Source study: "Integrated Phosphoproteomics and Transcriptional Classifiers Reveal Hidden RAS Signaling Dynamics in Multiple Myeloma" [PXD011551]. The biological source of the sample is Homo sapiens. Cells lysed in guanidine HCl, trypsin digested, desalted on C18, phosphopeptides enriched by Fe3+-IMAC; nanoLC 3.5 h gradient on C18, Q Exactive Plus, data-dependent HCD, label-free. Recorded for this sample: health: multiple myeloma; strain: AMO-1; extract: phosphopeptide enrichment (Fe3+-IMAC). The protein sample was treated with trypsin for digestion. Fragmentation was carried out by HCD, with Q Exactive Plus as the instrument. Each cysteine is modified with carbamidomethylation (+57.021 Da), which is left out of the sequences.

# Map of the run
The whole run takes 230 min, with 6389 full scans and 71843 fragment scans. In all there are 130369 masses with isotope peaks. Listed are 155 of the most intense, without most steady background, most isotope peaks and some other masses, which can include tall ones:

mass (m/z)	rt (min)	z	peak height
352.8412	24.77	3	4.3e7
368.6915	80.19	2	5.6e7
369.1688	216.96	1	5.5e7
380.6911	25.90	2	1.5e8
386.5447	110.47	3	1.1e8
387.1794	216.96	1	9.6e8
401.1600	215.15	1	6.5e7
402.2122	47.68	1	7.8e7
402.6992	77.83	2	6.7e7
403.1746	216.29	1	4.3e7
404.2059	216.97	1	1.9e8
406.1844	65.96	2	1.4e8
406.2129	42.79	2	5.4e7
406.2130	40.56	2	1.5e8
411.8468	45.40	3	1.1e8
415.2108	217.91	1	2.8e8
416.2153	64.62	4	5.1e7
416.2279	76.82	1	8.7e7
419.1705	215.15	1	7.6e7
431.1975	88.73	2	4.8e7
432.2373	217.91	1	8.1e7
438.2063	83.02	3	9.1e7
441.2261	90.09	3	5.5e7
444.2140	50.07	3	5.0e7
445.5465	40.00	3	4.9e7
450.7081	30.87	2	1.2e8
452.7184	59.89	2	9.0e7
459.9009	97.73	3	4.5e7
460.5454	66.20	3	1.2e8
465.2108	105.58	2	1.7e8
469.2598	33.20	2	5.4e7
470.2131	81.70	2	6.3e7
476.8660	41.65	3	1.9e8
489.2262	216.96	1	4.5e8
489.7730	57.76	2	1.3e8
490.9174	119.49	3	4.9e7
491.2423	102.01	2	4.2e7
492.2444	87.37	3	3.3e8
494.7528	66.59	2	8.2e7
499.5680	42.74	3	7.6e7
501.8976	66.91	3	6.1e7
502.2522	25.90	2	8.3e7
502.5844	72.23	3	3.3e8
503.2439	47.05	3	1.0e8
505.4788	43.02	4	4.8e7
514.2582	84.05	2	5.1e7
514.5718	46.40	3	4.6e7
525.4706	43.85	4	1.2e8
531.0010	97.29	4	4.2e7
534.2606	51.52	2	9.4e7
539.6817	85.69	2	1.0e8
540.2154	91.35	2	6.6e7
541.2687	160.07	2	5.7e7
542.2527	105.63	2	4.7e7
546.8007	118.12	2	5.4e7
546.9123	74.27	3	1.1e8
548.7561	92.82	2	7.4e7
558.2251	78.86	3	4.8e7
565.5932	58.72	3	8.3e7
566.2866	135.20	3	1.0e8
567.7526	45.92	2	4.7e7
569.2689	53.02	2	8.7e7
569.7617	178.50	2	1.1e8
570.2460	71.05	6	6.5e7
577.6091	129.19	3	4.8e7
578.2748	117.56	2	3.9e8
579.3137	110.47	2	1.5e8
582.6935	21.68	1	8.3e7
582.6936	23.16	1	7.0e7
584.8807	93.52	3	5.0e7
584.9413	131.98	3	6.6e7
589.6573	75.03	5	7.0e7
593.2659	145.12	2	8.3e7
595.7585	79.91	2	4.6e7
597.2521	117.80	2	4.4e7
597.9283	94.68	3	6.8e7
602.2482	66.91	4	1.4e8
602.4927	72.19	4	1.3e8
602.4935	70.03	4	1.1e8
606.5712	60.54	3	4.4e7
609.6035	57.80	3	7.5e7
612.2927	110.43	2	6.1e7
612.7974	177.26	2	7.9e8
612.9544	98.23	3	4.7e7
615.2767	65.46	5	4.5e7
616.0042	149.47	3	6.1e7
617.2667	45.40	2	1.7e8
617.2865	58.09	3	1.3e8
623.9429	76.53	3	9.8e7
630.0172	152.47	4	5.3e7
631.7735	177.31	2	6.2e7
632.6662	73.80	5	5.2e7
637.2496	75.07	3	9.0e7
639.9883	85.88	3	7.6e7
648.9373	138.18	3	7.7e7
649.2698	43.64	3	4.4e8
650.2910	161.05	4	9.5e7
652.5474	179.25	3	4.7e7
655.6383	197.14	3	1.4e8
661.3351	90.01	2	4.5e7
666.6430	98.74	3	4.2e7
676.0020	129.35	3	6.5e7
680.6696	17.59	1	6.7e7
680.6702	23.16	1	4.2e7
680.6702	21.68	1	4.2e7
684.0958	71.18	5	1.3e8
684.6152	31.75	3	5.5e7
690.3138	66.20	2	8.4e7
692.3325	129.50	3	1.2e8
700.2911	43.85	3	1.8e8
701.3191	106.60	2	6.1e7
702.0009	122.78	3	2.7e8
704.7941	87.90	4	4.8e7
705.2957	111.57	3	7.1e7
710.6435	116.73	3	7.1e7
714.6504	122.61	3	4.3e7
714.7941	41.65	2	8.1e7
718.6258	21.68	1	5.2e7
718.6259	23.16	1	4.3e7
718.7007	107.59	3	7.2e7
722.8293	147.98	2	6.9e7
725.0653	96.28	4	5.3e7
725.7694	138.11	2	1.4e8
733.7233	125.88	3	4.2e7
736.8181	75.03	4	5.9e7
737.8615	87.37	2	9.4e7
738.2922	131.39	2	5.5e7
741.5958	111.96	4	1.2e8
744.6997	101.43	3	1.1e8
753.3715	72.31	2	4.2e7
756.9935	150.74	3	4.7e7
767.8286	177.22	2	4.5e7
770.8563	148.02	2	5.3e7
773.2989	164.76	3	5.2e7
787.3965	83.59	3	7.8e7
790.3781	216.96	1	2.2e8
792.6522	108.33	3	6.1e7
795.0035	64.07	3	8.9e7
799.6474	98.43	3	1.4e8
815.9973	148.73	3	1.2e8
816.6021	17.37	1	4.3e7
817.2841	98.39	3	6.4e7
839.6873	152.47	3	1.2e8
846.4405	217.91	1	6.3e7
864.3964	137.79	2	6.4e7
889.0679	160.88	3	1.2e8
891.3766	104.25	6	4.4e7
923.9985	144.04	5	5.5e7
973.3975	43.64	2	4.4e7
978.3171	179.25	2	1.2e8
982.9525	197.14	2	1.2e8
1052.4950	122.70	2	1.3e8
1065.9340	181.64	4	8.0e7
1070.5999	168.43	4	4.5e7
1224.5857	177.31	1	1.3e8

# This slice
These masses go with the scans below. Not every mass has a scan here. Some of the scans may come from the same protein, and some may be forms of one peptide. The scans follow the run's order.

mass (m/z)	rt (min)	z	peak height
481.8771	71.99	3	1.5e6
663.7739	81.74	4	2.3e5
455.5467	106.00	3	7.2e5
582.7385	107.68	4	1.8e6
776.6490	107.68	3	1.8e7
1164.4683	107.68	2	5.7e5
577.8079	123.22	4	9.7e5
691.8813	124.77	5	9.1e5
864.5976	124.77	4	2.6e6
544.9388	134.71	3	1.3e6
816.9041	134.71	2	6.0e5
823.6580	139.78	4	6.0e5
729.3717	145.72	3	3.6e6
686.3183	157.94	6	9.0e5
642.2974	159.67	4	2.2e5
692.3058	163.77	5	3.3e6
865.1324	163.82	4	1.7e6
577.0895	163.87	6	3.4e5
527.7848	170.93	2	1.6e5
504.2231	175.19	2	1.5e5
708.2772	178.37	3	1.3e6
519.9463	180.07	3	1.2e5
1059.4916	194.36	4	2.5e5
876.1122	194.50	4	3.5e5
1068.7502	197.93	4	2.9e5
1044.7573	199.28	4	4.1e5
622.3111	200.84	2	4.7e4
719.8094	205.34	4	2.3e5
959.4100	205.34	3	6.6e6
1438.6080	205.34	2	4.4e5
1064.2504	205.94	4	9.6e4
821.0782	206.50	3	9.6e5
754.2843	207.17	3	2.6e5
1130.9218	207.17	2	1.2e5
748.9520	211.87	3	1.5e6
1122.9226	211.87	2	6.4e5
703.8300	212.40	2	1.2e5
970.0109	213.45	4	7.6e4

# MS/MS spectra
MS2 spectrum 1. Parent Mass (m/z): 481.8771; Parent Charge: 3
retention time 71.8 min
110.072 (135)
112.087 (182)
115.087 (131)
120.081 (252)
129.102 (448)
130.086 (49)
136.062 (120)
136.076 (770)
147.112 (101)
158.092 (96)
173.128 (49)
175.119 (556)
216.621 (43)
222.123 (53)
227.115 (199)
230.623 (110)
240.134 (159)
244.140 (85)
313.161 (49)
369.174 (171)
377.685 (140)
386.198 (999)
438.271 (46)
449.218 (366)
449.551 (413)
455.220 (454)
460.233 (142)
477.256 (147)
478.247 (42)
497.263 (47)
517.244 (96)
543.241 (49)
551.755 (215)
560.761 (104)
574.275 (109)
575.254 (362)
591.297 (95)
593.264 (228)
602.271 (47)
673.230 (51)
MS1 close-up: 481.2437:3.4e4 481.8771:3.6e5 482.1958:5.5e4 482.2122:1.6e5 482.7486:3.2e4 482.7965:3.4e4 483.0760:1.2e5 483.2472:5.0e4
Peak identities: {"y5^2": 386.198, "imm(Y)": 136.076, "y1": 175.119, "precursor-H3PO4^3 isotope": 449.551, "precursor-H3PO4^3": 449.218, "b5-H3PO4": 575.254, "imm(F)": 120.081, "y8-H3PO4^2": 551.755, "b2-NH3": 227.115, "imm(R-NH3)": 112.087, "y3-NH3": 477.256, "b4-H3PO4": 460.233, "y5-NH3^2": 377.685, "y1-NH3": 158.092, "y7^2": 517.244, "y4-NH3": 591.297, "b2": 244.140, "b5": 673.230, "b3-H3PO4": 313.161}
Match: SRS(ph)FDYNYRR
Probability correct: 99%

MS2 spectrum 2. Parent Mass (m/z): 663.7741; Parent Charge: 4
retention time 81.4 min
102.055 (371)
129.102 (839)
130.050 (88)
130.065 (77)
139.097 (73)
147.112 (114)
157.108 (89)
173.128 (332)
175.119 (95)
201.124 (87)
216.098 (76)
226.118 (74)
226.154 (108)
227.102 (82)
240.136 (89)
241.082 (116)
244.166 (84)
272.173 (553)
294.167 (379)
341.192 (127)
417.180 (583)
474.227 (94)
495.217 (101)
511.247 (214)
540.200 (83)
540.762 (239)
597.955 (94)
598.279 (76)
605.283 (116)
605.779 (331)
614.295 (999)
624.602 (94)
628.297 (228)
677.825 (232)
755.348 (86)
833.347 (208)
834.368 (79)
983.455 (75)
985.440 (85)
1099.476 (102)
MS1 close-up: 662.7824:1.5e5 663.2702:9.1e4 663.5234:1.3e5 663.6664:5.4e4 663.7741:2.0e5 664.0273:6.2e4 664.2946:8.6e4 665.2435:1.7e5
Peak identities: {"b7^2": 417.180, "y2": 272.173, "b2": 294.167, "imm(E)": 102.055, "b7": 833.347, "y3-H3PO4": 341.192, "y1": 175.119, "y1-H2O": 157.108, "y13^3": 540.200}
Match: RHPPDDDLSQDS(ph)PEQEASKS(ph)PR selected as M+1
Probability correct: 45%
Alternatives: RHPPDDDLSQDSPEQEAS(ph)KS(ph)PR selected as M+1 (10%); RHPPDDDLS(ph)QDSPEQEASKS(ph)PR selected as M+1 (10%)

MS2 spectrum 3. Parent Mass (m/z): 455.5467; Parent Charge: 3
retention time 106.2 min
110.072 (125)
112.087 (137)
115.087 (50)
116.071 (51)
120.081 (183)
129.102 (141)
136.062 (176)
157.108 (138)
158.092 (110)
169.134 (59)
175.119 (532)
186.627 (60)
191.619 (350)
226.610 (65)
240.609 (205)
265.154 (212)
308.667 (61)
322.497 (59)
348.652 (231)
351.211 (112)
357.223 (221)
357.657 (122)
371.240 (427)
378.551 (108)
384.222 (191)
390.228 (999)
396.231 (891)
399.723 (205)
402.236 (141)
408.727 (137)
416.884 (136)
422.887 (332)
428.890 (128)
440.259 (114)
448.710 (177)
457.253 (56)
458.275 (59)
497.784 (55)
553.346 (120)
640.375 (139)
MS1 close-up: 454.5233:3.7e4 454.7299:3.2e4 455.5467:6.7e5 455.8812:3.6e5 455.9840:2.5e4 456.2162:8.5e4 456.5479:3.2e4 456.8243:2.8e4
Peak identities: {"y1": 175.119, "y3": 371.240, "b3-H3PO4^2": 191.619, "precursor-H3PO4^3": 422.887, "b5-H2O^2": 348.652, "b4-H3PO4^2": 265.154, "b3^2": 240.609, "imm(F)": 120.081, "b7-H3PO4^2": 448.710, "y6-H3PO4": 640.375, "b2^2": 157.108, "imm(R-NH3)": 112.087, "b5^2": 357.657, "y5-H3PO4": 553.346, "y4-H3PO4": 440.259, "y1-NH3": 158.092, "b5-H3PO4^2": 308.667}
Match: RRS(ph)FSIS(ph)PVR
Probability correct: 95%

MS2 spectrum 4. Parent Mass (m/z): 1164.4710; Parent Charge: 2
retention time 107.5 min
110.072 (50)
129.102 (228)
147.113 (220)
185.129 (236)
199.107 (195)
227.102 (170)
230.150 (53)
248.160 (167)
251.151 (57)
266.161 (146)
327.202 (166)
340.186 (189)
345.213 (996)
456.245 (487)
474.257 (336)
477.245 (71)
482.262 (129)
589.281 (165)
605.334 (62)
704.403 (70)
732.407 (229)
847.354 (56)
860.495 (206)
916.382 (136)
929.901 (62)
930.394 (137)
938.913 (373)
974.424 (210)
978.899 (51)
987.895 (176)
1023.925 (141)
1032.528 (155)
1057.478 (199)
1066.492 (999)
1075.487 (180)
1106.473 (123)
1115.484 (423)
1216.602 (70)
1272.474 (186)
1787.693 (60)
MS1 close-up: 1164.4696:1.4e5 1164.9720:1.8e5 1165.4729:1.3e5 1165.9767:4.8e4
Peak identities: {"y3": 345.213, "y4-H2O": 456.245, "precursor-H3PO4^2": 1115.484, "y4": 474.257, "b2": 185.129, "b7": 732.407, "y1-H2O": 129.102, "y1": 147.113, "b8": 860.495, "internal PT": 199.107, "internal PEL": 340.186, "y17-H3PO4^2": 987.895, "internal PE": 227.102, "y2": 248.160, "y3-H2O": 327.202, "y5": 589.281, "b10": 1032.528, "internal HK": 266.161, "y8-H3PO4": 916.382, "b5": 482.262, "internal PELH": 477.245, "b12-H3PO4": 1216.602, "a7": 704.403, "internal LH": 251.151, "y7": 847.354, "y2-H2O": 230.150, "imm(H)": 110.072}
Match: IAAPELHKGDS(ph)DS(ph)EEDEPTK
Probability correct: 99%

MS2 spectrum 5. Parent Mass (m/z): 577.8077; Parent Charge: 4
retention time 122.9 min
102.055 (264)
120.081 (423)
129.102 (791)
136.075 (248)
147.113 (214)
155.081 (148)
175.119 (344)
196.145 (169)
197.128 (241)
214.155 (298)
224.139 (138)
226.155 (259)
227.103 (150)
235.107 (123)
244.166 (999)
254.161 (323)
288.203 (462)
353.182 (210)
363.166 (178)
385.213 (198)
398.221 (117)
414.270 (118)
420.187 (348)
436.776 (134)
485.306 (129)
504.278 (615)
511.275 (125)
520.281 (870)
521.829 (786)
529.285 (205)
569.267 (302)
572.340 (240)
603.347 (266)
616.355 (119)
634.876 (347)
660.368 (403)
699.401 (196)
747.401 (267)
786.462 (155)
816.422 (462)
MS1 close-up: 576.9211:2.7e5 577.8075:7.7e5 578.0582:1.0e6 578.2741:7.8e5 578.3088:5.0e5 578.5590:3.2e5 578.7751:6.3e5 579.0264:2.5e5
Peak identities: {"y2": 244.166, "b2^2": 129.102, "b10^2": 521.829, "b12^2": 634.876, "imm(E)": 102.055, "y2-H2O": 226.155, "y6": 572.340, "y1": 147.113, "b13^2": 699.401, "b8^2": 436.776, "y5": 485.306, "internal PRPPPA": 616.355, "y4": 414.270}
Match: KKPRPPPALGPEETS(ph)ASAGLPK
Probability correct: 60%
Alternatives: KKPRPPPALGPEET(ph)SASAGLPK (30%)

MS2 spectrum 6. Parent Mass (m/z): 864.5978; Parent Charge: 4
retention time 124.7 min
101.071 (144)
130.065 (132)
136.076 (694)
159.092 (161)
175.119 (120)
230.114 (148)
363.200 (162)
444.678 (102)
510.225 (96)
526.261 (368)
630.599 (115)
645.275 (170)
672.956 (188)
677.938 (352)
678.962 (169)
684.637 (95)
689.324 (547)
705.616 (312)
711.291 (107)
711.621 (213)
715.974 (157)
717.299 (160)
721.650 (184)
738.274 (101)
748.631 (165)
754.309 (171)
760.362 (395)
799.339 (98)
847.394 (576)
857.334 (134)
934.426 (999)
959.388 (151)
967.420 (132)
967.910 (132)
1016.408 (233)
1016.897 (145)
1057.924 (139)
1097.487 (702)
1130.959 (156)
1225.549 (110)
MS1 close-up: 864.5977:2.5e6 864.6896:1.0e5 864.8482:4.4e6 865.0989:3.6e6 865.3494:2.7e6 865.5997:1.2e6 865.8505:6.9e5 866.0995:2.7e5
Peak identities: {"y8": 934.426, "y9": 1097.487, "imm(Y)": 136.076, "y7": 847.394, "y5": 689.324, "y6": 760.362, "y4": 526.261, "b16-H3PO4^2": 1016.408, "y3": 363.200, "imm(W)": 159.092, "b18-H3PO4^2": 1130.959, "b15-H3PO4^2": 959.388, "internal TQ": 230.114, "imm(Q)": 101.071, "y1": 175.119, "y10": 1225.549, "b7-H3PO4^2": 444.678}
Match: RS(ph)RS(ph)HSDNDRPNCSWNTQYSSAYYTSR
Probability correct: 30%
Alternatives: RSRS(ph)HS(ph)DNDRPNCSWNTQYSSAYYTSR (25%); RS(ph)RSHS(ph)DNDRPNCSWNTQYSSAYYTSR (25%)

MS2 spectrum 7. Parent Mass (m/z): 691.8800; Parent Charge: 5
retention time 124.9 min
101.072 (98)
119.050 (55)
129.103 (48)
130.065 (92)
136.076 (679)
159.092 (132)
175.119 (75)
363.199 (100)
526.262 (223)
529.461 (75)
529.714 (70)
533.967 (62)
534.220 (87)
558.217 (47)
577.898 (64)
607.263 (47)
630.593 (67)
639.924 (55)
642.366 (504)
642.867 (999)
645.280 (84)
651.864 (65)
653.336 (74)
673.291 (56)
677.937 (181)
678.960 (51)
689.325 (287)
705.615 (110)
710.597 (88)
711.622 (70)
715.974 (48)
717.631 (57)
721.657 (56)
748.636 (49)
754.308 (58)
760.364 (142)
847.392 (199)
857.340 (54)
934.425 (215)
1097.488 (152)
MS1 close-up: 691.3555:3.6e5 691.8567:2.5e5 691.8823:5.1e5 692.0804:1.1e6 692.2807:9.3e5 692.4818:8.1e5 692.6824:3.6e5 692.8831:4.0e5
Peak identities: {"imm(Y)": 136.076, "y5": 689.325, "y4": 526.262, "y8": 934.425, "y7": 847.392, "y9": 1097.488, "y6": 760.364, "imm(W)": 159.092, "y3": 363.199, "imm(Q)": 101.072, "b16^3": 710.597, "y1": 175.119}
Match: RS(ph)RS(ph)HSDNDRPNCSWNTQYSSAYYTSR
Probability correct: 15%
Alternatives: RSRS(ph)HS(ph)DNDRPNCSWNTQYSSAYYTSR (15%); RS(ph)RSHS(ph)DNDRPNCSWNTQYSSAYYTSR (15%); RSRS(ph)HSDNDRPNCS(ph)WNTQYSSAYYTSR (10%)

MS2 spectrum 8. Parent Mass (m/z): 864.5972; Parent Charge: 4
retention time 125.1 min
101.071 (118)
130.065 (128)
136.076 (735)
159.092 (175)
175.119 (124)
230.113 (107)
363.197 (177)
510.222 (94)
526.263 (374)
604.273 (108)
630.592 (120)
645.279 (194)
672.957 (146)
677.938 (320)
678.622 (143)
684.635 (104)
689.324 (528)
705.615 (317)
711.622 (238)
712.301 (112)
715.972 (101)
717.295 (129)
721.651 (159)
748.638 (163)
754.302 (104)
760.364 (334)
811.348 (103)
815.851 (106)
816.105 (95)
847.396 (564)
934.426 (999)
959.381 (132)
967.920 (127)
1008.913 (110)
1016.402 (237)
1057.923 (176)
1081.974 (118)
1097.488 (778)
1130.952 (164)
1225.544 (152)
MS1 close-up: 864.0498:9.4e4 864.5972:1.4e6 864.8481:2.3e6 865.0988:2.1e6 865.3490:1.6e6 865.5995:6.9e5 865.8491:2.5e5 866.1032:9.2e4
Peak identities: {"y8": 934.426, "y9": 1097.488, "imm(Y)": 136.076, "y7": 847.396, "y5": 689.324, "y4": 526.263, "y6": 760.364, "b16-H3PO4^2": 1016.402, "y3": 363.197, "imm(W)": 159.092, "b18-H3PO4^2": 1130.952, "y10": 1225.544, "b15-H3PO4^2": 959.381, "y1": 175.119, "imm(Q)": 101.071, "y10-H2O^2": 604.273, "internal TQ": 230.113}
Match: RS(ph)RS(ph)HSDNDRPNCSWNTQYSSAYYTSR
Probability correct: 20%
Alternatives: RSRS(ph)HS(ph)DNDRPNCSWNTQYSSAYYTSR (15%); RS(ph)RSHS(ph)DNDRPNCSWNTQYSSAYYTSR (15%); RSRS(ph)HSDNDRPNCS(ph)WNTQYSSAYYTSR (10%)

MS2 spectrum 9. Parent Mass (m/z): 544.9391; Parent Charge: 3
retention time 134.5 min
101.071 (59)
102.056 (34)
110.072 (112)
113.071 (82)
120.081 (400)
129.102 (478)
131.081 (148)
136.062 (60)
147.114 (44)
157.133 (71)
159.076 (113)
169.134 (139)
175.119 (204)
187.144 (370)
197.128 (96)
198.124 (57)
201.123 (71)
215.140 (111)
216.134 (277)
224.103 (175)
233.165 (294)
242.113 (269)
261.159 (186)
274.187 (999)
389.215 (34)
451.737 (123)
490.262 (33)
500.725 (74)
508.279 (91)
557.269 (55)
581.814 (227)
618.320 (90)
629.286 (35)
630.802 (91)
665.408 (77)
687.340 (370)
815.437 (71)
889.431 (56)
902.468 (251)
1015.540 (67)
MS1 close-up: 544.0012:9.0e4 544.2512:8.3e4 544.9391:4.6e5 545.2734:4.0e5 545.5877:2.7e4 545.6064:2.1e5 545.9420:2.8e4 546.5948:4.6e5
Peak identities: {"y2": 274.187, "imm(F)": 120.081, "internal TI-CO": 187.144, "y11^2": 687.340, "internal IF-CO": 233.165, "internal SK": 216.134, "b3-H2O": 242.113, "y8-H3PO4": 902.468, "y10-H3PO4^2": 581.814, "y1": 175.119, "internal IF": 261.159, "a2": 131.081, "y8-H3PO4^2": 451.737, "b2": 159.076, "internal TI": 215.140, "internal TI-H2O": 197.128, "y9-H3PO4^2": 508.279, "y10^2": 630.802, "y5": 618.320, "y8^2": 500.725, "internal LS": 201.123, "y7-H3PO4": 815.437, "imm(Q)": 101.071, "internal SK-H2O": 198.124, "y9^2": 557.269, "y3": 389.215, "y4": 490.262}
Match: ASTIFLSKS(ph)QTDVR
Probability correct: 90%
Alternatives: ASTIFLS(ph)KSQTDVR (10%)

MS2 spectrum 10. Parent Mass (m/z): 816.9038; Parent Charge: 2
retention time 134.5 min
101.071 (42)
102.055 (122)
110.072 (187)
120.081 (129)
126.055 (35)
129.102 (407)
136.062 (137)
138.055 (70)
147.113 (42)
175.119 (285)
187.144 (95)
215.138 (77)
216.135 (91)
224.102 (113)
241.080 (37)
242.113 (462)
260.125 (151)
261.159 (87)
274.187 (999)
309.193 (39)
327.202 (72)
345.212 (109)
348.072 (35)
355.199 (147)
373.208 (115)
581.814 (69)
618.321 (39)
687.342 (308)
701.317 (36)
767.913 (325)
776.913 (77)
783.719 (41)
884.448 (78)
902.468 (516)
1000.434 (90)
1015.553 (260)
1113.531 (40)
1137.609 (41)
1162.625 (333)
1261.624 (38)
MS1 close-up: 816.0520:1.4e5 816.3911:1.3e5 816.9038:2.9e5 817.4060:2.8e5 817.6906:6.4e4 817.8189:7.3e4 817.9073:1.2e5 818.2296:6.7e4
The same neutral mass as scan 9, in a different charge state and at about the same time. Recurring here: that scan's y1, y2, y5 and y11^2.
Peak identities: {"y2": 274.187, "y8-H3PO4": 902.468, "b3-H2O": 242.113, "y10-H3PO4": 1162.625, "precursor-H3PO4^2": 767.913, "y11^2": 687.342, "y1": 175.119, "y9-H3PO4": 1015.553, "b3": 260.125, "b4-H2O": 355.199, "imm(F)": 120.081, "b4": 373.208, "a4": 345.212, "internal TI-CO": 187.144, "internal SK": 216.135, "internal IF": 261.159, "internal TI": 215.138, "y10-H3PO4^2": 581.814, "imm(Q)": 101.071, "y9": 1113.531, "y5": 618.321}
Match: ASTIFLSKS(ph)QTDVR
Probability correct: 70%
Alternatives: ASTIFLS(ph)KSQTDVR (25%)

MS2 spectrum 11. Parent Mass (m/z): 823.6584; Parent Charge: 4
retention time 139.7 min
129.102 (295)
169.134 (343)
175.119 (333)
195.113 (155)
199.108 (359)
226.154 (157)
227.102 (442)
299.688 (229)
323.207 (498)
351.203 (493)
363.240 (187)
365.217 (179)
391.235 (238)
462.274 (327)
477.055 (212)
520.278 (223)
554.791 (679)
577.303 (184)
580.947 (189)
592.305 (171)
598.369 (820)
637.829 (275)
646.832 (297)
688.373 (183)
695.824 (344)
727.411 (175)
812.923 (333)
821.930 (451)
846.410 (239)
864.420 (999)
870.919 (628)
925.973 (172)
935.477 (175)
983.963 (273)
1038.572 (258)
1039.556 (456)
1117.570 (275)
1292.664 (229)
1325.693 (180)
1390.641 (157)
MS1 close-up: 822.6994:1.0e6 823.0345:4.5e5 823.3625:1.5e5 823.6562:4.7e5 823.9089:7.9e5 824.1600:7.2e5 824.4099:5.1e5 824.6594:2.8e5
Peak identities: {"b9": 864.420, "y5": 598.369, "y10-H3PO4^2": 554.791, "y16^2": 870.919, "internal PGPV": 351.203, "y9": 1039.556, "y16-H3PO4^2": 821.930, "internal PE": 227.102, "internal PT": 199.108, "y12^2": 695.824, "y1": 175.119, "internal PPPVA": 462.274, "y12-H3PO4^2": 646.832, "y18^2": 983.963, "b9-H2O": 846.410, "internal PPPV": 391.235, "y12-H3PO4": 1292.664, "y5^2": 299.688, "y9^2": 520.278, "y16^3": 580.947, "b14": 1325.693, "internal PPVA": 365.217, "y6": 727.411, "b6": 592.305, "y12": 1390.641, "internal PP": 195.113}
Match: KYGGSVGSQPPPVAPEPGPVPSS(ph)PSQEPPTKR
Probability correct: 90%

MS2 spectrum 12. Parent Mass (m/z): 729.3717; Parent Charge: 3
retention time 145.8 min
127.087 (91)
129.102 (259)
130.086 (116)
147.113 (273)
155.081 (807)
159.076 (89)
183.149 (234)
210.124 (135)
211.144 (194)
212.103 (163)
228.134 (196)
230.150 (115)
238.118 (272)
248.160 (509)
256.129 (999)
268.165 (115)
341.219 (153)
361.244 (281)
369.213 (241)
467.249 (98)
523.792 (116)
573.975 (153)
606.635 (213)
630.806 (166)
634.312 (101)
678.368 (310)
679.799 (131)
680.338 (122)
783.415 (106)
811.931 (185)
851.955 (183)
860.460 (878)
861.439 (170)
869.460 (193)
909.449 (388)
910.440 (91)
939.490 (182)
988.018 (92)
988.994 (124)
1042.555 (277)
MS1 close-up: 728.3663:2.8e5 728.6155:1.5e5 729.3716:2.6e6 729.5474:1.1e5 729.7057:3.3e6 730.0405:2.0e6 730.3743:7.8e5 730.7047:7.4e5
Peak identities: {"internal PGT": 256.129, "y17-H3PO4^2": 860.460, "internal PG": 155.081, "y2": 248.160, "y17^2": 909.449, "y3": 361.244, "y9": 1042.555, "y1": 147.113, "internal PGT-H2O": 238.118, "y1-H2O": 129.102, "b4": 369.213, "a2": 183.149, "internal QV": 228.134, "b2": 211.144, "y16-H3PO4^2": 811.931, "y19-H3PO4^2": 939.490, "a4": 341.219, "y1-NH3": 130.086, "b12-H3PO4^2": 523.792, "b3": 268.165, "y2-H2O": 230.150, "y15-H3PO4^2": 783.415, "y20-H3PO4^2": 988.018, "internal PG-CO": 127.087, "internal GT": 159.076}
Match: IPGTPGAGGRLS(ph)PENNQVLTK
Probability correct: 99%

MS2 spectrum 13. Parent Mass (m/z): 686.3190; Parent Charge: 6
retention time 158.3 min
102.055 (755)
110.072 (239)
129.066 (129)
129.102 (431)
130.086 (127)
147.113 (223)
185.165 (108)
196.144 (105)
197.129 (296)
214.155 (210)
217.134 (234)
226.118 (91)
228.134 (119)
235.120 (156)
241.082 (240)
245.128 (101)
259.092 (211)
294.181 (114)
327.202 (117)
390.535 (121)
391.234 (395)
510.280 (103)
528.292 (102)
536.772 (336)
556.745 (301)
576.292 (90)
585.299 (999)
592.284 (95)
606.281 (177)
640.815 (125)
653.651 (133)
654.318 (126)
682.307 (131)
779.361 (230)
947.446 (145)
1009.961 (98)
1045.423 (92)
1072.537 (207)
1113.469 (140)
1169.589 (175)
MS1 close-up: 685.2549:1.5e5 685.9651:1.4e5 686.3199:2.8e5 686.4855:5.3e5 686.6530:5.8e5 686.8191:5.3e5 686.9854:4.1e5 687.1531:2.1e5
Peak identities: {"y9^2": 585.299, "imm(E)": 102.055, "y1-H2O": 129.102, "y3": 391.234, "y8^2": 536.772, "b10-H3PO4^2": 556.745, "internal EE-H2O": 241.082, "imm(H)": 110.072, "internal PF-CO": 217.134, "internal PPFYHH": 779.361, "y1": 147.113, "internal EE": 259.092, "a2": 214.155, "y8": 1072.537, "b11-H3PO4^2": 606.281, "y9": 1169.589, "internal PH": 235.120, "internal PFYHH": 682.307, "y1-NH3": 130.086, "y10-H2O^2": 640.815, "y9^3": 390.535, "internal IVN": 327.202, "y2": 294.181, "y4-H2O": 510.280, "y4": 528.292, "internal PF": 245.128}
Match: QIAQS(ph)KEDDDVIVNKPHVSDEEEEEPPFYHHPFK
Probability correct: 55%

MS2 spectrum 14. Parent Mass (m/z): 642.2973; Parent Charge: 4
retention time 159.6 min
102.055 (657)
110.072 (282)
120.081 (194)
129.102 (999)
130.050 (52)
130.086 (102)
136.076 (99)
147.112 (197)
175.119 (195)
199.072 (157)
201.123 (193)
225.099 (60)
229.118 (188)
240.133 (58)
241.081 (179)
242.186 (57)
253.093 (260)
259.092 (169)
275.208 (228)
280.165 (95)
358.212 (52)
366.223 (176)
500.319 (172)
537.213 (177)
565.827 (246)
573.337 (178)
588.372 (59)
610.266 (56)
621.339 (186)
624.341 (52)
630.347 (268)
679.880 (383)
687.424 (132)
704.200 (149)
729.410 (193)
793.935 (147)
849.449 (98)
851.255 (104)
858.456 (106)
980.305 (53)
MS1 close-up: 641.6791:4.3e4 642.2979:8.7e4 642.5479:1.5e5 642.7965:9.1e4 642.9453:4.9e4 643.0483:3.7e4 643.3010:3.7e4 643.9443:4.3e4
Peak identities: {"y1-H2O": 129.102, "imm(E)": 102.055, "y12^2": 679.880, "imm(H)": 110.072, "y11^2": 630.347, "b2": 253.093, "y10^2": 565.827, "y2": 275.208, "y1": 147.112, "internal EV-CO": 201.123, "y13^2": 729.410, "internal EV": 229.118, "y11-H2O^2": 621.339, "internal EE-H2O": 241.081, "internal EE": 259.092, "b6-H2O": 704.200, "y14^2": 793.935, "y15^2": 858.456, "b7": 851.255, "y1-NH3": 130.086, "y15-H2O^2": 849.449, "a2": 225.099, "y5": 588.372, "internal LK": 242.186, "b8": 980.305}
Match: DHS(ph)SQSEEEVVEGEKEVEALKK
Probability correct: 55%
Alternatives: DHSS(ph)QSEEEVVEGEKEVEALKK (40%)

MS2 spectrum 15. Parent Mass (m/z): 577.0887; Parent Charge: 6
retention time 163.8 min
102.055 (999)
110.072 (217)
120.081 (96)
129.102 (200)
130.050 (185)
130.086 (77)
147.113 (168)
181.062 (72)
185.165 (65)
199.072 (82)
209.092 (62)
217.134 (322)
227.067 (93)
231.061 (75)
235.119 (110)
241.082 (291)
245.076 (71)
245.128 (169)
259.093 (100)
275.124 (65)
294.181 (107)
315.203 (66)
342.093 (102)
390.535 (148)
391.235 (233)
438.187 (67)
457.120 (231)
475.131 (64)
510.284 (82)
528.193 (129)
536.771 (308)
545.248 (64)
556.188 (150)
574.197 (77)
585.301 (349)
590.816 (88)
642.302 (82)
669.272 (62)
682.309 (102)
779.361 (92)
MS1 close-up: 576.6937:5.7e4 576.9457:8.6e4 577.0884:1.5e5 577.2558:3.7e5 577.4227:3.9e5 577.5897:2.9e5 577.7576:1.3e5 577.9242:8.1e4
Peak identities: {"a1": 102.055, "y9^2": 585.301, "internal PF-CO": 217.134, "y8^2": 536.771, "internal EE-H2O": 241.082, "y3": 391.235, "b4-H2O": 457.120, "imm(H)": 110.072, "y1-H2O": 129.102, "internal PF": 245.128, "y1": 147.113, "b5-H2O": 556.188, "y9^3": 390.535, "internal PH": 235.119, "y2": 294.181, "b3-H2O": 342.093, "internal PFYHH": 682.309, "internal EE": 259.093, "imm(F)": 120.081, "b2-H2O": 227.067, "internal PPFYHH": 779.361, "internal PPFYH": 642.302, "y4-H2O": 510.284, "y1-NH3": 130.086, "b5": 574.197, "internal DD": 231.061, "b2": 245.076, "internal YHH": 438.187, "internal HH": 275.124, "internal PFYH": 545.248, "b4": 475.131, "b6-H2O": 669.272}
Match: EDDDVIVNKPHVS(ph)DEEEEEPPFYHHPFK
Probability correct: 90%

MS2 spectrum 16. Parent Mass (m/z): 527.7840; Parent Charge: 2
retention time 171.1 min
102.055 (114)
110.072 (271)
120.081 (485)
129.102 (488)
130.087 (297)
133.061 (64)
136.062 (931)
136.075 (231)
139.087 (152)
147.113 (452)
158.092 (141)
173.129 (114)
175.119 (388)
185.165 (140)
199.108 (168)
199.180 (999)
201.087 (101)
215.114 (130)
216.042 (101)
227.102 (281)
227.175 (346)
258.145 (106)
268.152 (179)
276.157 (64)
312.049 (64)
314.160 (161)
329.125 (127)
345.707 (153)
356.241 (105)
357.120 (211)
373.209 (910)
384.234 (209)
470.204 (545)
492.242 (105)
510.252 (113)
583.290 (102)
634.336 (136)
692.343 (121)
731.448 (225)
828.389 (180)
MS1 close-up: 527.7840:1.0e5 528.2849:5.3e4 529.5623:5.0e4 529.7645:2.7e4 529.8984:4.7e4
Peak identities: {"a2": 199.180, "y3": 373.209, "b3": 470.204, "y1-H2O": 129.102, "y1": 147.113, "b2": 227.175, "y1-NH3": 130.087, "internal PE": 227.102, "imm(Y)": 136.075, "internal IY(ph)": 357.120, "y6": 828.389, "internal PE-CO": 199.108, "internal IY(ph)-CO": 329.125, "imm(E)": 102.055, "y2-H2O": 258.145, "b4": 583.290, "imm(Y(ph))": 216.042, "y2": 276.157}
Match: LIY(ph)LVPEK
Probability correct: 99%

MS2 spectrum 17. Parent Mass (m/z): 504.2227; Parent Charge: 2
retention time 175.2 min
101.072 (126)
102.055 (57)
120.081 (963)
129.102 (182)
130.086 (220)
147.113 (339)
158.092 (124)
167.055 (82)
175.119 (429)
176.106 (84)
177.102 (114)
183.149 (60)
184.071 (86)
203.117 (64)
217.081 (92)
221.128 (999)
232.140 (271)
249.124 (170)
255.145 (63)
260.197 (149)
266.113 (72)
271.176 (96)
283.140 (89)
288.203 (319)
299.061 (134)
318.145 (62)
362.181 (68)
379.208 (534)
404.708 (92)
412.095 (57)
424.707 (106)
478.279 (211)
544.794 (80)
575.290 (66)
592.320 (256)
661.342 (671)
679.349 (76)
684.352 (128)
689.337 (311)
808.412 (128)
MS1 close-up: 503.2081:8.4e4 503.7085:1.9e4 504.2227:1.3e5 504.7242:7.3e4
Peak identities: {"a2": 221.128, "imm(F)": 120.081, "y6-H3PO4": 661.342, "y3": 379.208, "y1": 175.119, "y2": 232.140, "y5": 592.320, "y4": 478.279, "b2": 249.124, "y7-H3PO4": 808.412, "y1-NH3": 158.092, "y7-H3PO4^2": 404.708, "y3-NH3": 362.181, "y5-NH3": 575.290, "b3-H3PO4": 318.145}
Match: TFS(ph)NVFGR
Probability correct: 99%

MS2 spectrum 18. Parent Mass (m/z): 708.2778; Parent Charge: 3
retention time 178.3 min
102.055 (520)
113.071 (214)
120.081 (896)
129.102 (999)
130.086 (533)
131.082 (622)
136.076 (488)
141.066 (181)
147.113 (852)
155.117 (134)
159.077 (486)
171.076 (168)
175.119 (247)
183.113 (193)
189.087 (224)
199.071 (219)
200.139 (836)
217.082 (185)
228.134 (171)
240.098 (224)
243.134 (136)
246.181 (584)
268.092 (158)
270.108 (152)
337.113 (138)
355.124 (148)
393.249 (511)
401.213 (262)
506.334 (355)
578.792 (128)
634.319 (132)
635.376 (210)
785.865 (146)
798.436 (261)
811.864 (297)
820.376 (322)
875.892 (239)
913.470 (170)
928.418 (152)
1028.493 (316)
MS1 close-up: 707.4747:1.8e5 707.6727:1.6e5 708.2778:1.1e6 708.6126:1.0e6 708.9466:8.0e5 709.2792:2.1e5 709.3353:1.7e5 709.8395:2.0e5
Peak identities: {"y1-H2O": 129.102, "imm(F)": 120.081, "y1": 147.113, "a2": 131.082, "y2": 246.181, "y1-NH3": 130.086, "imm(E)": 102.055, "y3": 393.249, "imm(Y)": 136.076, "b2": 159.077, "y4": 506.334, "y8": 1028.493, "y6": 798.436, "internal SE-CO": 189.087, "internal SE-H2O": 199.071, "y5": 635.376, "internal SE": 217.082, "b2-H2O": 141.066, "y7": 913.470, "b3-H2O": 270.108, "y13-H3PO4^2": 785.865, "internal EI": 243.134, "y10-H2O^2": 634.319, "y9^2": 578.792}
Match: ASES(ph)SS(ph)EEKDDYEIFVK
Probability correct: 45%
Alternatives: ASES(ph)S(ph)SEEKDDYEIFVK (25%); AS(ph)ESSS(ph)EEKDDYEIFVK (10%); AS(ph)ESS(ph)SEEKDDYEIFVK (10%)

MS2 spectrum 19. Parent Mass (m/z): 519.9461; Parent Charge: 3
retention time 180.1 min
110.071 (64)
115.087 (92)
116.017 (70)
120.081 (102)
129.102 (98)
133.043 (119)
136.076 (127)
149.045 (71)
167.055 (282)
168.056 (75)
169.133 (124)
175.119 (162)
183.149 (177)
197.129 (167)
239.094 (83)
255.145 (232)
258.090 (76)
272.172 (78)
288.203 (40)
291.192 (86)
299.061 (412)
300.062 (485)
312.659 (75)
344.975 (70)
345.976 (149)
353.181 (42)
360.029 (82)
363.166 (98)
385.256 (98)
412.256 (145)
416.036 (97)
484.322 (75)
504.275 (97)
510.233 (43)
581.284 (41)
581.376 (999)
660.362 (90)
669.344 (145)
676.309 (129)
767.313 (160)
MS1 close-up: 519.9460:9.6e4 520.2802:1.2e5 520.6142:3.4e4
Peak identities: {"y5": 581.376, "y2-NH3": 255.145, "y1": 175.119, "b6": 767.313, "b4-H3PO4": 412.256, "b6-H3PO4": 669.344, "imm(C(cam))": 133.043, "y3": 385.256, "y5^2": 291.192, "y2": 272.172, "y4": 484.322, "b4": 510.233}
Match: KT(ph)SLPCPLPVLPR
Probability correct: 50%
Alternatives: KTS(ph)LPCPLPVLPR (50%)

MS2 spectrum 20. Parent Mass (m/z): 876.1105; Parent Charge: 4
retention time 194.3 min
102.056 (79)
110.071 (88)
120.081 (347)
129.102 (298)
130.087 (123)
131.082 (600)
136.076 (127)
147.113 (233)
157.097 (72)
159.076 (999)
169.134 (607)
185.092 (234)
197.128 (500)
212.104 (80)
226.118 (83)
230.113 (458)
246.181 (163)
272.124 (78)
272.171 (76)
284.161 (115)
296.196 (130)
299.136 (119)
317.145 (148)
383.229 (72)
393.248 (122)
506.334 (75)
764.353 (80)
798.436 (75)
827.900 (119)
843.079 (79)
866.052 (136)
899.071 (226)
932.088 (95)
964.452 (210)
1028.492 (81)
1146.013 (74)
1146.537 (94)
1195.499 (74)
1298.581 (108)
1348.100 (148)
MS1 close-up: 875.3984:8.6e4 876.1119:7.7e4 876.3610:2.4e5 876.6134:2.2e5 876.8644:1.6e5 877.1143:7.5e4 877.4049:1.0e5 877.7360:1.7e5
Peak identities: none
Match: unidentified

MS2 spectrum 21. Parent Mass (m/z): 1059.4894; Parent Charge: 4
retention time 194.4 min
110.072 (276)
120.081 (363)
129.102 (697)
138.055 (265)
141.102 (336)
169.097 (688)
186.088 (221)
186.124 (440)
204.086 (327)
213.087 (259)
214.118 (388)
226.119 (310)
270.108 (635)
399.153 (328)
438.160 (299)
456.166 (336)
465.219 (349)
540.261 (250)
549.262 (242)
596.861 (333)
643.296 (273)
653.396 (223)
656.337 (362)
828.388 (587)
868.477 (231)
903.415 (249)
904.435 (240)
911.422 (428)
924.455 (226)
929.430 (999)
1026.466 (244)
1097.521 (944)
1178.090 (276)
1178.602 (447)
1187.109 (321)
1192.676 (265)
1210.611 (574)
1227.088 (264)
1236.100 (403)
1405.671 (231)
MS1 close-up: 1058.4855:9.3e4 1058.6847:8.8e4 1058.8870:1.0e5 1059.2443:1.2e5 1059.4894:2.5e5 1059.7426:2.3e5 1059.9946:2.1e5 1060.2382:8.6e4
Peak identities: none
Match: none found

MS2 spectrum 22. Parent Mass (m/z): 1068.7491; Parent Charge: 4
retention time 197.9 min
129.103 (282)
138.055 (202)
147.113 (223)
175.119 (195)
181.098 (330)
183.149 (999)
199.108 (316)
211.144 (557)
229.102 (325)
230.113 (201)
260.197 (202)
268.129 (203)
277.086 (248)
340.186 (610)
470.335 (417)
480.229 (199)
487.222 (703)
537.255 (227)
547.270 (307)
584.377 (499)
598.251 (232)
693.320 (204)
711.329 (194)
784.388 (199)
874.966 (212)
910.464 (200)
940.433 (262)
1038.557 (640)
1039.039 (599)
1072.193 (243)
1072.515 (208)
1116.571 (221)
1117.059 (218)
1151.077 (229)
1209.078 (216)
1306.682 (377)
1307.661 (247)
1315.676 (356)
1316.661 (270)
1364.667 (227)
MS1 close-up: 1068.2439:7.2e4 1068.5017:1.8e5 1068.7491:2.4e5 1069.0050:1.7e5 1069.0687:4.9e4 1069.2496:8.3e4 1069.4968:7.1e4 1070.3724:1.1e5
Peak identities: {"internal PIEM(ox)": 487.222, "y19^2": 1038.557, "internal PIE": 340.186, "y5": 584.377, "y4": 470.335, "y25-H3PO4^2": 1315.676, "y1-H2O": 129.103, "y29^3": 1072.193, "y25^2": 1364.667, "y1": 147.113, "y21-H3PO4^2": 1116.571, "y22^2": 1209.078, "y16^2": 874.966, "y2": 260.197}
Match: SSS(ph)PTSSLTQPIEM(ox)PTLSSS(ph)PTEERPTVGPGQQDNPLLK selected as M+2
Probability correct: 30%
Alternatives: SSSPTSS(ph)LTQPIEM(ox)PTLSSS(ph)PTEERPTVGPGQQDNPLLK selected as M+2 (10%); SSSPTS(ph)SLTQPIEM(ox)PTLSSS(ph)PTEERPTVGPGQQDNPLLK selected as M+2 (10%); SS(ph)SPTSSLTQPIEM(ox)PTLSSS(ph)PTEERPTVGPGQQDNPLLK selected as M+2 (5%)

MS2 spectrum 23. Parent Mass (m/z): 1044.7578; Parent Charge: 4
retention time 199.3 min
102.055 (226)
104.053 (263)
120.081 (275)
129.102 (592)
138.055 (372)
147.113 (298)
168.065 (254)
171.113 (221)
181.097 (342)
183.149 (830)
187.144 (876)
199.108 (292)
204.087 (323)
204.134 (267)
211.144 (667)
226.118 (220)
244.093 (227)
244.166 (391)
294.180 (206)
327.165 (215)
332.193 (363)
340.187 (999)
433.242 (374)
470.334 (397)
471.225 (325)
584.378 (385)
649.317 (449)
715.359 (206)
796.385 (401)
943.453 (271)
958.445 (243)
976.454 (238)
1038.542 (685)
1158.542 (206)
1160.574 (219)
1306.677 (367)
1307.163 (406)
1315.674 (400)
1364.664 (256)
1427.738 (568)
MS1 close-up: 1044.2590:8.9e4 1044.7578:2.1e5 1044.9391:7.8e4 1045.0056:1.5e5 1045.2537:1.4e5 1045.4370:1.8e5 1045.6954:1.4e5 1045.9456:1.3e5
Peak identities: {"internal PIE": 340.187, "y3^2": 187.144, "y19^2": 1038.542, "y1-H2O": 129.102, "y25-H3PO4^2": 1315.674, "y4": 470.334, "y5": 584.378, "internal PIEM": 471.225, "y1": 147.113, "imm(M)": 104.053, "y25^2": 1364.664, "b10-H2O": 958.445, "b10": 976.454, "b3-H2O": 244.093, "imm(E)": 102.055, "internal TQP": 327.165}
Match: SSSPTSSLTQPIEMPTLSSS(ph)PTEERPTVGPGQQDNPLLK selected as M+2
Probability correct: 25%
Alternatives: SSSPTSSLTQPIEMPTLS(ph)SSPTEERPTVGPGQQDNPLLK selected as M+2 (15%); SSSPTSSLTQPIEMPTLSS(ph)SPTEERPTVGPGQQDNPLLK selected as M+2 (5%); SSSPTSSLTQPIEMPT(ph)LSSSPTEERPTVGPGQQDNPLLK selected as M+2 (5%)

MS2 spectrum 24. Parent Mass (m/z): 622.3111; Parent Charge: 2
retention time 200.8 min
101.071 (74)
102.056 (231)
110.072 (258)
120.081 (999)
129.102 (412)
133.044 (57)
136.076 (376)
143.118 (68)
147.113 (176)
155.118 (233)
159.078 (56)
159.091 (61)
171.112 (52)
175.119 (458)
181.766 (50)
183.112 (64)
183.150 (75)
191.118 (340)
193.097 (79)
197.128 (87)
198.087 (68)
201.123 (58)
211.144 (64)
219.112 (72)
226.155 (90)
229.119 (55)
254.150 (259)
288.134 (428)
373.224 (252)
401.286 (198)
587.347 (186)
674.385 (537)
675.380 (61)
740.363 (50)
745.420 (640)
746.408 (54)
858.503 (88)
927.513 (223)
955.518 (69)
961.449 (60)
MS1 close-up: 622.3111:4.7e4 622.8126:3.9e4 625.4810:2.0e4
Peak identities: {"imm(F)": 120.081, "y7": 745.420, "y6": 674.385, "y1": 175.119, "b3-H3PO4": 288.134, "a2": 191.118, "y3": 401.286, "y5": 587.347, "y8": 858.503, "b2": 219.112, "internal DL-CO": 201.123, "internal AS": 159.078, "internal DL": 229.119}
Match: AFS(ph)LASADLLR
Probability correct: 99%

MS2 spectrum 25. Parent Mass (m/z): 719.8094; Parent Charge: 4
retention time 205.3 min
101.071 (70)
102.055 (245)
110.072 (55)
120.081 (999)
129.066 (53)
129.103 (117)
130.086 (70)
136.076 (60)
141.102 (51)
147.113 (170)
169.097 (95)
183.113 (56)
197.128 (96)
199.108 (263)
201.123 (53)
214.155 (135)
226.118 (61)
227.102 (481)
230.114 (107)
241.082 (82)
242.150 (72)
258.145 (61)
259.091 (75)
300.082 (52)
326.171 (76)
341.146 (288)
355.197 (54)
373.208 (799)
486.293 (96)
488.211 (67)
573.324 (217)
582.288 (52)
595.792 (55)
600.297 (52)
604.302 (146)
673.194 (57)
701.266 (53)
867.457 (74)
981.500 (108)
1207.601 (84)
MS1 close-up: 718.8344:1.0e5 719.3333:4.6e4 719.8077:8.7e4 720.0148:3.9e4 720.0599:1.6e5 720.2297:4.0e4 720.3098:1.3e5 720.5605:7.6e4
Peak identities: {"imm(F)": 120.081, "y3": 373.208, "internal PE": 227.102, "internal PEN": 341.146, "internal PE-CO": 199.108, "imm(E)": 102.055, "y5": 573.324, "y1": 147.113, "y10^2": 604.302, "a2": 214.155, "y1-H2O": 129.103, "y8": 981.500, "internal TQ": 230.114, "y4": 486.293, "internal AP": 169.097, "y10": 1207.601, "internal EE-H2O": 241.082, "b3-NH3": 326.171, "internal EE": 259.091, "y7": 867.457, "b2": 242.150, "a1": 101.071, "y1-NH3": 130.086, "internal PENF": 488.211, "y2-H2O": 258.145, "internal SL-H2O": 183.113, "y10-NH3^2": 595.792, "y3-H2O": 355.197, "internal SL": 201.123, "b5": 600.297, "b5-H2O": 582.288, "internal AP-CO": 141.102}
Match: QITQEEDDS(ph)DEEVAPENFFSLPEK
Probability correct: 85%

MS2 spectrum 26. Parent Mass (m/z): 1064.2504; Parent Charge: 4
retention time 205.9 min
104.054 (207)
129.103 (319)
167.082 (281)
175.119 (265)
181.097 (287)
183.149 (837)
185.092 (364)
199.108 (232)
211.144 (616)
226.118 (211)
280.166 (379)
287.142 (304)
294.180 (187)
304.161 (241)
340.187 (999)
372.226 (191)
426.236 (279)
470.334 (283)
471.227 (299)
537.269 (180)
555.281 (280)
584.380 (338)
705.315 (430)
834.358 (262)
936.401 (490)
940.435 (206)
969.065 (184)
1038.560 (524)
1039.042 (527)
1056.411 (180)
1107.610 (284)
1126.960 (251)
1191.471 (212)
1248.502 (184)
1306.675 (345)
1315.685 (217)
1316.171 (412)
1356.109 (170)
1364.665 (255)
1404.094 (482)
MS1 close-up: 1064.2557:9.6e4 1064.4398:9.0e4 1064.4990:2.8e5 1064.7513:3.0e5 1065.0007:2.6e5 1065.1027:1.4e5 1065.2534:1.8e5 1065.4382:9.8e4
Peak identities: none
Match: unknown

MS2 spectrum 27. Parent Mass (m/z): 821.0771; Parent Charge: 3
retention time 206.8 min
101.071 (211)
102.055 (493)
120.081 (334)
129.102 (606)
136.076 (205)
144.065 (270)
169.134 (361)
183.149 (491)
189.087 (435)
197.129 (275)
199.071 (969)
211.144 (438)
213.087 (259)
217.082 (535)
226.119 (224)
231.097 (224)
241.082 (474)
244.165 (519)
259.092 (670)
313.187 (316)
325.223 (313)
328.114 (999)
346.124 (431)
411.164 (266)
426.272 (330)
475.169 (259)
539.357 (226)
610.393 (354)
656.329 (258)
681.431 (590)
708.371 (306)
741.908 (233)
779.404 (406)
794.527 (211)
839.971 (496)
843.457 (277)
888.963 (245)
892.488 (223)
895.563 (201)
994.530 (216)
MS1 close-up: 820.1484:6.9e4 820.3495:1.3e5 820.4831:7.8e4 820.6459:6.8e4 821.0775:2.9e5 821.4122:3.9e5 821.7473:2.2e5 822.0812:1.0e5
Peak identities: {"b3-H2O": 328.114, "b2-H2O": 199.071, "internal EE": 259.092, "y1-H2O": 129.102, "y7-H3PO4": 681.431, "b2": 217.082, "y2": 244.165, "y16-H3PO4^2": 839.971, "imm(E)": 102.055, "internal PL-CO": 183.149, "internal EE-H2O": 241.082, "internal PL": 211.144, "a2": 189.087, "b3": 346.124, "y7": 779.404, "internal PV-CO": 169.134, "y6-H3PO4": 610.393, "y4-H3PO4": 426.272, "y3-H3PO4": 313.187, "internal PVK": 325.223, "y6": 708.371, "internal PV": 197.129, "y3": 411.164, "b4": 475.169, "internal TE-H2O": 213.087, "internal PVKESD": 656.329, "y16^2": 888.963, "y14-H3PO4^2": 741.908, "y5-H3PO4": 539.357, "internal TE": 231.097, "y8": 892.488, "imm(Q)": 101.071, "y9-H3PO4": 895.563}
Match: DTEEPLPVKESDQTLAALLS(ph)PK
Probability correct: 99%

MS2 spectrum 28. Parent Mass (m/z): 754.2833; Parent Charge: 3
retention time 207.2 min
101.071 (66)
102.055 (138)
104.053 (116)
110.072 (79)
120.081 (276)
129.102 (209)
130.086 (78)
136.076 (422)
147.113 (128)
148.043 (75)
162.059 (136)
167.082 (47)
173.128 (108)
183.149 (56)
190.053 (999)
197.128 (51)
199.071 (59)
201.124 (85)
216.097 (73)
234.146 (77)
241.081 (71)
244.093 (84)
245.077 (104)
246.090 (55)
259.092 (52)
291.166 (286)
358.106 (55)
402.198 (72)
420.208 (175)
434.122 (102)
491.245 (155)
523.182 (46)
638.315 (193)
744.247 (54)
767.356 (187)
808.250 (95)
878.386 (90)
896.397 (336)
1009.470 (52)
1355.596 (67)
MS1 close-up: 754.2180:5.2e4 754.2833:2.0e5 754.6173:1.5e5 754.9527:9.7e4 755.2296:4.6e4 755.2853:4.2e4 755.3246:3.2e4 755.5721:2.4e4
Peak identities: {"b1": 190.053, "imm(Y)": 136.076, "y8": 896.397, "y3": 291.166, "imm(F)": 120.081, "y1-H2O": 129.102, "y6": 638.315, "y7": 767.356, "y4": 420.208, "y5": 491.245, "imm(E)": 102.055, "a1": 162.059, "y1": 147.113, "imm(M)": 104.053, "internal ED": 245.077, "b3": 434.122, "b6": 808.250, "y8-H2O": 878.386, "internal NE": 244.093, "y1-NH3": 130.086, "y2": 234.146, "internal NE-CO": 216.097, "y4-H2O": 402.198, "internal EE-H2O": 241.081, "internal MN": 246.090, "b6-CH4SO": 744.247, "internal EE": 259.092}
Match: (ac)-M(ox)EDMNEYS(ph)NIEEFAEGSK
Probability correct: 90%
Alternatives: (ac)-M(ox)EDMNEY(ph)SNIEEFAEGSK (5%)

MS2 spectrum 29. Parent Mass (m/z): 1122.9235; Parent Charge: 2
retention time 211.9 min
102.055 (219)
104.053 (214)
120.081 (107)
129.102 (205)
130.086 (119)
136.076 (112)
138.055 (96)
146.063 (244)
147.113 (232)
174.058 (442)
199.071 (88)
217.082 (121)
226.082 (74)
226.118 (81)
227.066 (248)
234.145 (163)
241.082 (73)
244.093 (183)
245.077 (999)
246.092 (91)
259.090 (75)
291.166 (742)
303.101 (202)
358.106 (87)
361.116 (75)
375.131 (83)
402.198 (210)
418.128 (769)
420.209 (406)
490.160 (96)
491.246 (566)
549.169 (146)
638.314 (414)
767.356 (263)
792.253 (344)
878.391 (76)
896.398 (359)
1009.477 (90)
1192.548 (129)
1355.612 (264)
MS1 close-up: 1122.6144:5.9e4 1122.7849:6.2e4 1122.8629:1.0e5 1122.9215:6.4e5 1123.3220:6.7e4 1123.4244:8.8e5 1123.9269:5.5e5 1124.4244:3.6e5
Relative to scan 28, this peptide measures about 16.00 Da lighter. Recurring here: scan 28's y1, y2, y3, y4, y5, y6, y7 and y8. Moved by the same mass: that scan's b1 to 174.058, b3 to 418.128, b6 to 792.253.
Peak identities: {"internal ED": 245.077, "b3": 418.128, "y3": 291.166, "y5": 491.246, "b1": 174.058, "y6": 638.314, "y4": 420.209, "y8": 896.398, "b6": 792.253, "y12-H3PO4": 1355.612, "y7": 767.356, "internal ED-H2O": 227.066, "a1": 146.063, "y1": 147.113, "imm(E)": 102.055, "imm(M)": 104.053, "y4-H2O": 402.198, "y1-H2O": 129.102, "b2": 303.101, "internal NE": 244.093, "y2": 234.145, "b4": 549.169, "y11-H3PO4": 1192.548, "internal ED-CO": 217.082, "y1-NH3": 130.086, "imm(Y)": 136.076, "imm(F)": 120.081, "internal EDMN": 490.160, "internal MN": 246.092, "y9": 1009.477, "internal MNE": 375.131, "y8-H2O": 878.391, "internal DMN": 361.116, "internal EE": 259.090, "internal NE-H2O": 226.082, "internal EE-H2O": 241.082}
Match: (ac)-MEDMNEYS(ph)NIEEFAEGSK
Probability correct: 99%

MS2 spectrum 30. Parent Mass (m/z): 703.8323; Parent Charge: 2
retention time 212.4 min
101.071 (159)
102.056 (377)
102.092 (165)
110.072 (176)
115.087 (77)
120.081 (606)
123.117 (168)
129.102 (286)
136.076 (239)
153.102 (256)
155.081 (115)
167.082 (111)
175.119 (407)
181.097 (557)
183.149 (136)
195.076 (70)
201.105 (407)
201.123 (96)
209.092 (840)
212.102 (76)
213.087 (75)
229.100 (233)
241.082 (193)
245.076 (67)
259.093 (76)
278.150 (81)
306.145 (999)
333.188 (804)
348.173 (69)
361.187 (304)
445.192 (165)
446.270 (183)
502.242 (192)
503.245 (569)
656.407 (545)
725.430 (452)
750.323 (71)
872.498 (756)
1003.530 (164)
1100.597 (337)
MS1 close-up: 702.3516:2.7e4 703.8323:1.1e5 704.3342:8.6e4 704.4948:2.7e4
Peak identities: {"b3": 306.145, "b2": 209.092, "y3": 333.188, "y8-H3PO4": 872.498, "imm(F)": 120.081, "a2": 181.097, "y6": 656.407, "y7-H3PO4": 725.430, "y1": 175.119, "internal PM-CO": 201.105, "y10-H3PO4": 1100.597, "internal PM": 229.100, "y4": 446.270, "y9-H3PO4": 1003.530, "imm(Q)": 101.071, "internal IS": 201.123, "a3": 278.150, "b7-H3PO4": 750.323}
Match: (pyro)-QPPMFS(ph)PLISAR
Probability correct: 99%

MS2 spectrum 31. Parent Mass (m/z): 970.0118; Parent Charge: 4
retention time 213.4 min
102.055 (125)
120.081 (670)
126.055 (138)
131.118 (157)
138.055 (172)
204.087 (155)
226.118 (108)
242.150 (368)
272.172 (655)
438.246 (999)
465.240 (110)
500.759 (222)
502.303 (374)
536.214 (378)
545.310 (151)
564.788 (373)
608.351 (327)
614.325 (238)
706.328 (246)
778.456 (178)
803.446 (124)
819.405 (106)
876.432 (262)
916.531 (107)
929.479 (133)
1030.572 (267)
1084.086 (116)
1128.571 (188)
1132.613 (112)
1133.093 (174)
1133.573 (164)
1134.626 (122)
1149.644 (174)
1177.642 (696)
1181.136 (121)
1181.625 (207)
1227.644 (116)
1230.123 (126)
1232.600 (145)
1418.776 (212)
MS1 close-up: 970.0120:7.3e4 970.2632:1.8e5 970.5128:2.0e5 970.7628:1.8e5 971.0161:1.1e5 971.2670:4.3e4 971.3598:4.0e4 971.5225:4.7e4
Peak identities: {"y4-H3PO4": 438.246, "imm(F)": 120.081, "y2": 272.172, "y4": 536.214, "internal PPPPL": 502.303, "b2": 242.150, "y6-H3PO4": 608.351, "y8": 876.432, "y6": 706.328, "b14": 1418.776, "y8-H3PO4": 778.456, "internal PPPPGV": 545.310, "y12": 1232.600, "y26^2": 1230.123, "imm(E)": 102.055, "y12-H3PO4": 1134.626, "y26-H3PO4^2": 1181.136, "y24-H3PO4^2": 1084.086, "y25-H3PO4^2": 1132.613, "internal QP": 226.118, "y7": 819.405}
Match: LQPPPPLPFGLGGFPPPPGVSPAEAAGVGEGLGLGLPS(ph)PR
Probability correct: 90%

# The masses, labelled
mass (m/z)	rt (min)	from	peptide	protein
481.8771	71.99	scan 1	SRS(ph)FDYNYRR	SRSF10 (or a close relative)
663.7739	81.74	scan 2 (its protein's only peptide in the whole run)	RHPPDDDLSQDS(ph)PEQEASKS(ph)PR selected as M+1 (only a guess)	FOXJ2, if the peptide is right (rests on one peptide)
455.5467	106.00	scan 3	RRS(ph)FSIS(ph)PVR	SON
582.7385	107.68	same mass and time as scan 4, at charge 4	IAAPELHKGDS(ph)DS(ph)EEDEPTK	PRCC
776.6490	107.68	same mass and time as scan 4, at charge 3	IAAPELHKGDS(ph)DS(ph)EEDEPTK	PRCC
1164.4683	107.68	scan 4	IAAPELHKGDS(ph)DS(ph)EEDEPTK	PRCC
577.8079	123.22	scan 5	KKPRPPPALGPEETS(ph)ASAGLPK (site uncertain)	SET
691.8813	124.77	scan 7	RS(ph)RS(ph)HSDNDRPNCSWNTQYSSAYYTSR (only a guess)	SRSF10, if the peptide is right
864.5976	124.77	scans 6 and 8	RS(ph)RS(ph)HSDNDRPNCSWNTQYSSAYYTSR (only a guess)	SRSF10, if the peptide is right
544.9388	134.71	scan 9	ASTIFLSKS(ph)QTDVR (site uncertain)	CCNY (or a close relative)
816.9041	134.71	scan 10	ASTIFLSKS(ph)QTDVR (site uncertain)	CCNY (or a close relative)
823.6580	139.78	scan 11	KYGGSVGSQPPPVAPEPGPVPSS(ph)PSQEPPTKR	UBXN1
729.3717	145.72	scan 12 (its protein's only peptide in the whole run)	IPGTPGAGGRLS(ph)PENNQVLTK	TAF12 (rests on one peptide)
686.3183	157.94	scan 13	QIAQS(ph)KEDDDVIVNKPHVSDEEEEEPPFYHHPFK (uncertain)	SON, if the peptide is right
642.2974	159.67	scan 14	DHS(ph)SQSEEEVVEGEKEVEALKK (site uncertain)	BNIP3L
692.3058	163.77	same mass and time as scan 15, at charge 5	EDDDVIVNKPHVS(ph)DEEEEEPPFYHHPFK	SON
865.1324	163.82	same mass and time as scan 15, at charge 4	EDDDVIVNKPHVS(ph)DEEEEEPPFYHHPFK	SON
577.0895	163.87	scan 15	EDDDVIVNKPHVS(ph)DEEEEEPPFYHHPFK	SON
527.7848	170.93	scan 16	LIY(ph)LVPEK	ITSN2
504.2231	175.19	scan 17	TFS(ph)NVFGR	KDM3B
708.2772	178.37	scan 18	ASES(ph)SS(ph)EEKDDYEIFVK (site uncertain)	SON
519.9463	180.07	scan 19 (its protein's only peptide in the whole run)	KT(ph)SLPCPLPVLPR (site uncertain)	LNP1 (rests on one peptide)
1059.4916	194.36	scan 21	unknown	-
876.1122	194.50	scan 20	unknown	-
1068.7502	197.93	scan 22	SSS(ph)PTSSLTQPIEM(ox)PTLSSS(ph)PTEERPTVGPGQQDNPLLK selected as M+2 (only a guess)	KDM3B, if the peptide is right
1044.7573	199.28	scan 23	SSSPTSSLTQPIEMPTLSSS(ph)PTEERPTVGPGQQDNPLLK selected as M+2 (only a guess)	KDM3B, if the peptide is right
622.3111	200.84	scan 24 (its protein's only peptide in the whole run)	AFS(ph)LASADLLR	CCDC88C (rests on one peptide)
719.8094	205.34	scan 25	QITQEEDDS(ph)DEEVAPENFFSLPEK	PRCC
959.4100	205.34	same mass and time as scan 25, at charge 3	QITQEEDDS(ph)DEEVAPENFFSLPEK	PRCC
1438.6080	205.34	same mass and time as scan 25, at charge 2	QITQEEDDS(ph)DEEVAPENFFSLPEK	PRCC
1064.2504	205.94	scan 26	unknown	-
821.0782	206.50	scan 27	DTEEPLPVKESDQTLAALLS(ph)PK	SON
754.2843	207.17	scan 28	(ac)-M(ox)EDMNEYS(ph)NIEEFAEGSK (site uncertain)	HNRNPDL
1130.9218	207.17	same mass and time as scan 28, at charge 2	(ac)-M(ox)EDMNEYS(ph)NIEEFAEGSK (site uncertain)	HNRNPDL
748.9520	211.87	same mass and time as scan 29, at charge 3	(ac)-MEDMNEYS(ph)NIEEFAEGSK	HNRNPDL
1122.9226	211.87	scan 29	(ac)-MEDMNEYS(ph)NIEEFAEGSK	HNRNPDL
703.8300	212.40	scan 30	(pyro)-QPPMFS(ph)PLISAR	ITSN2
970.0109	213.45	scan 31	LQPPPPLPFGLGGFPPPPGVSPAEAAGVGEGLGLGLPS(ph)PR	PRCC

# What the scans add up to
- Scans 3, 15, 18 and 27: 4 peptides of Protein SON (SON, P18583). These scans cover residues 1678-1699, 1779-1795, 2007-2016 and 2117-2144 of its 2426 residues. Scan 13 may belong here too.
- Scans 4, 25 and 31: 3 peptides of Proline-rich protein PRCC (PRCC, Q92733). These scans cover residues 77-116, 147-166 and 259-282 of its 491 residues.
- Scans 16 and 30: 2 peptides of Intersectin-2 (ITSN2, Q9NZM3). These scans cover residues 105-116 and 551-558 of its 1697 residues.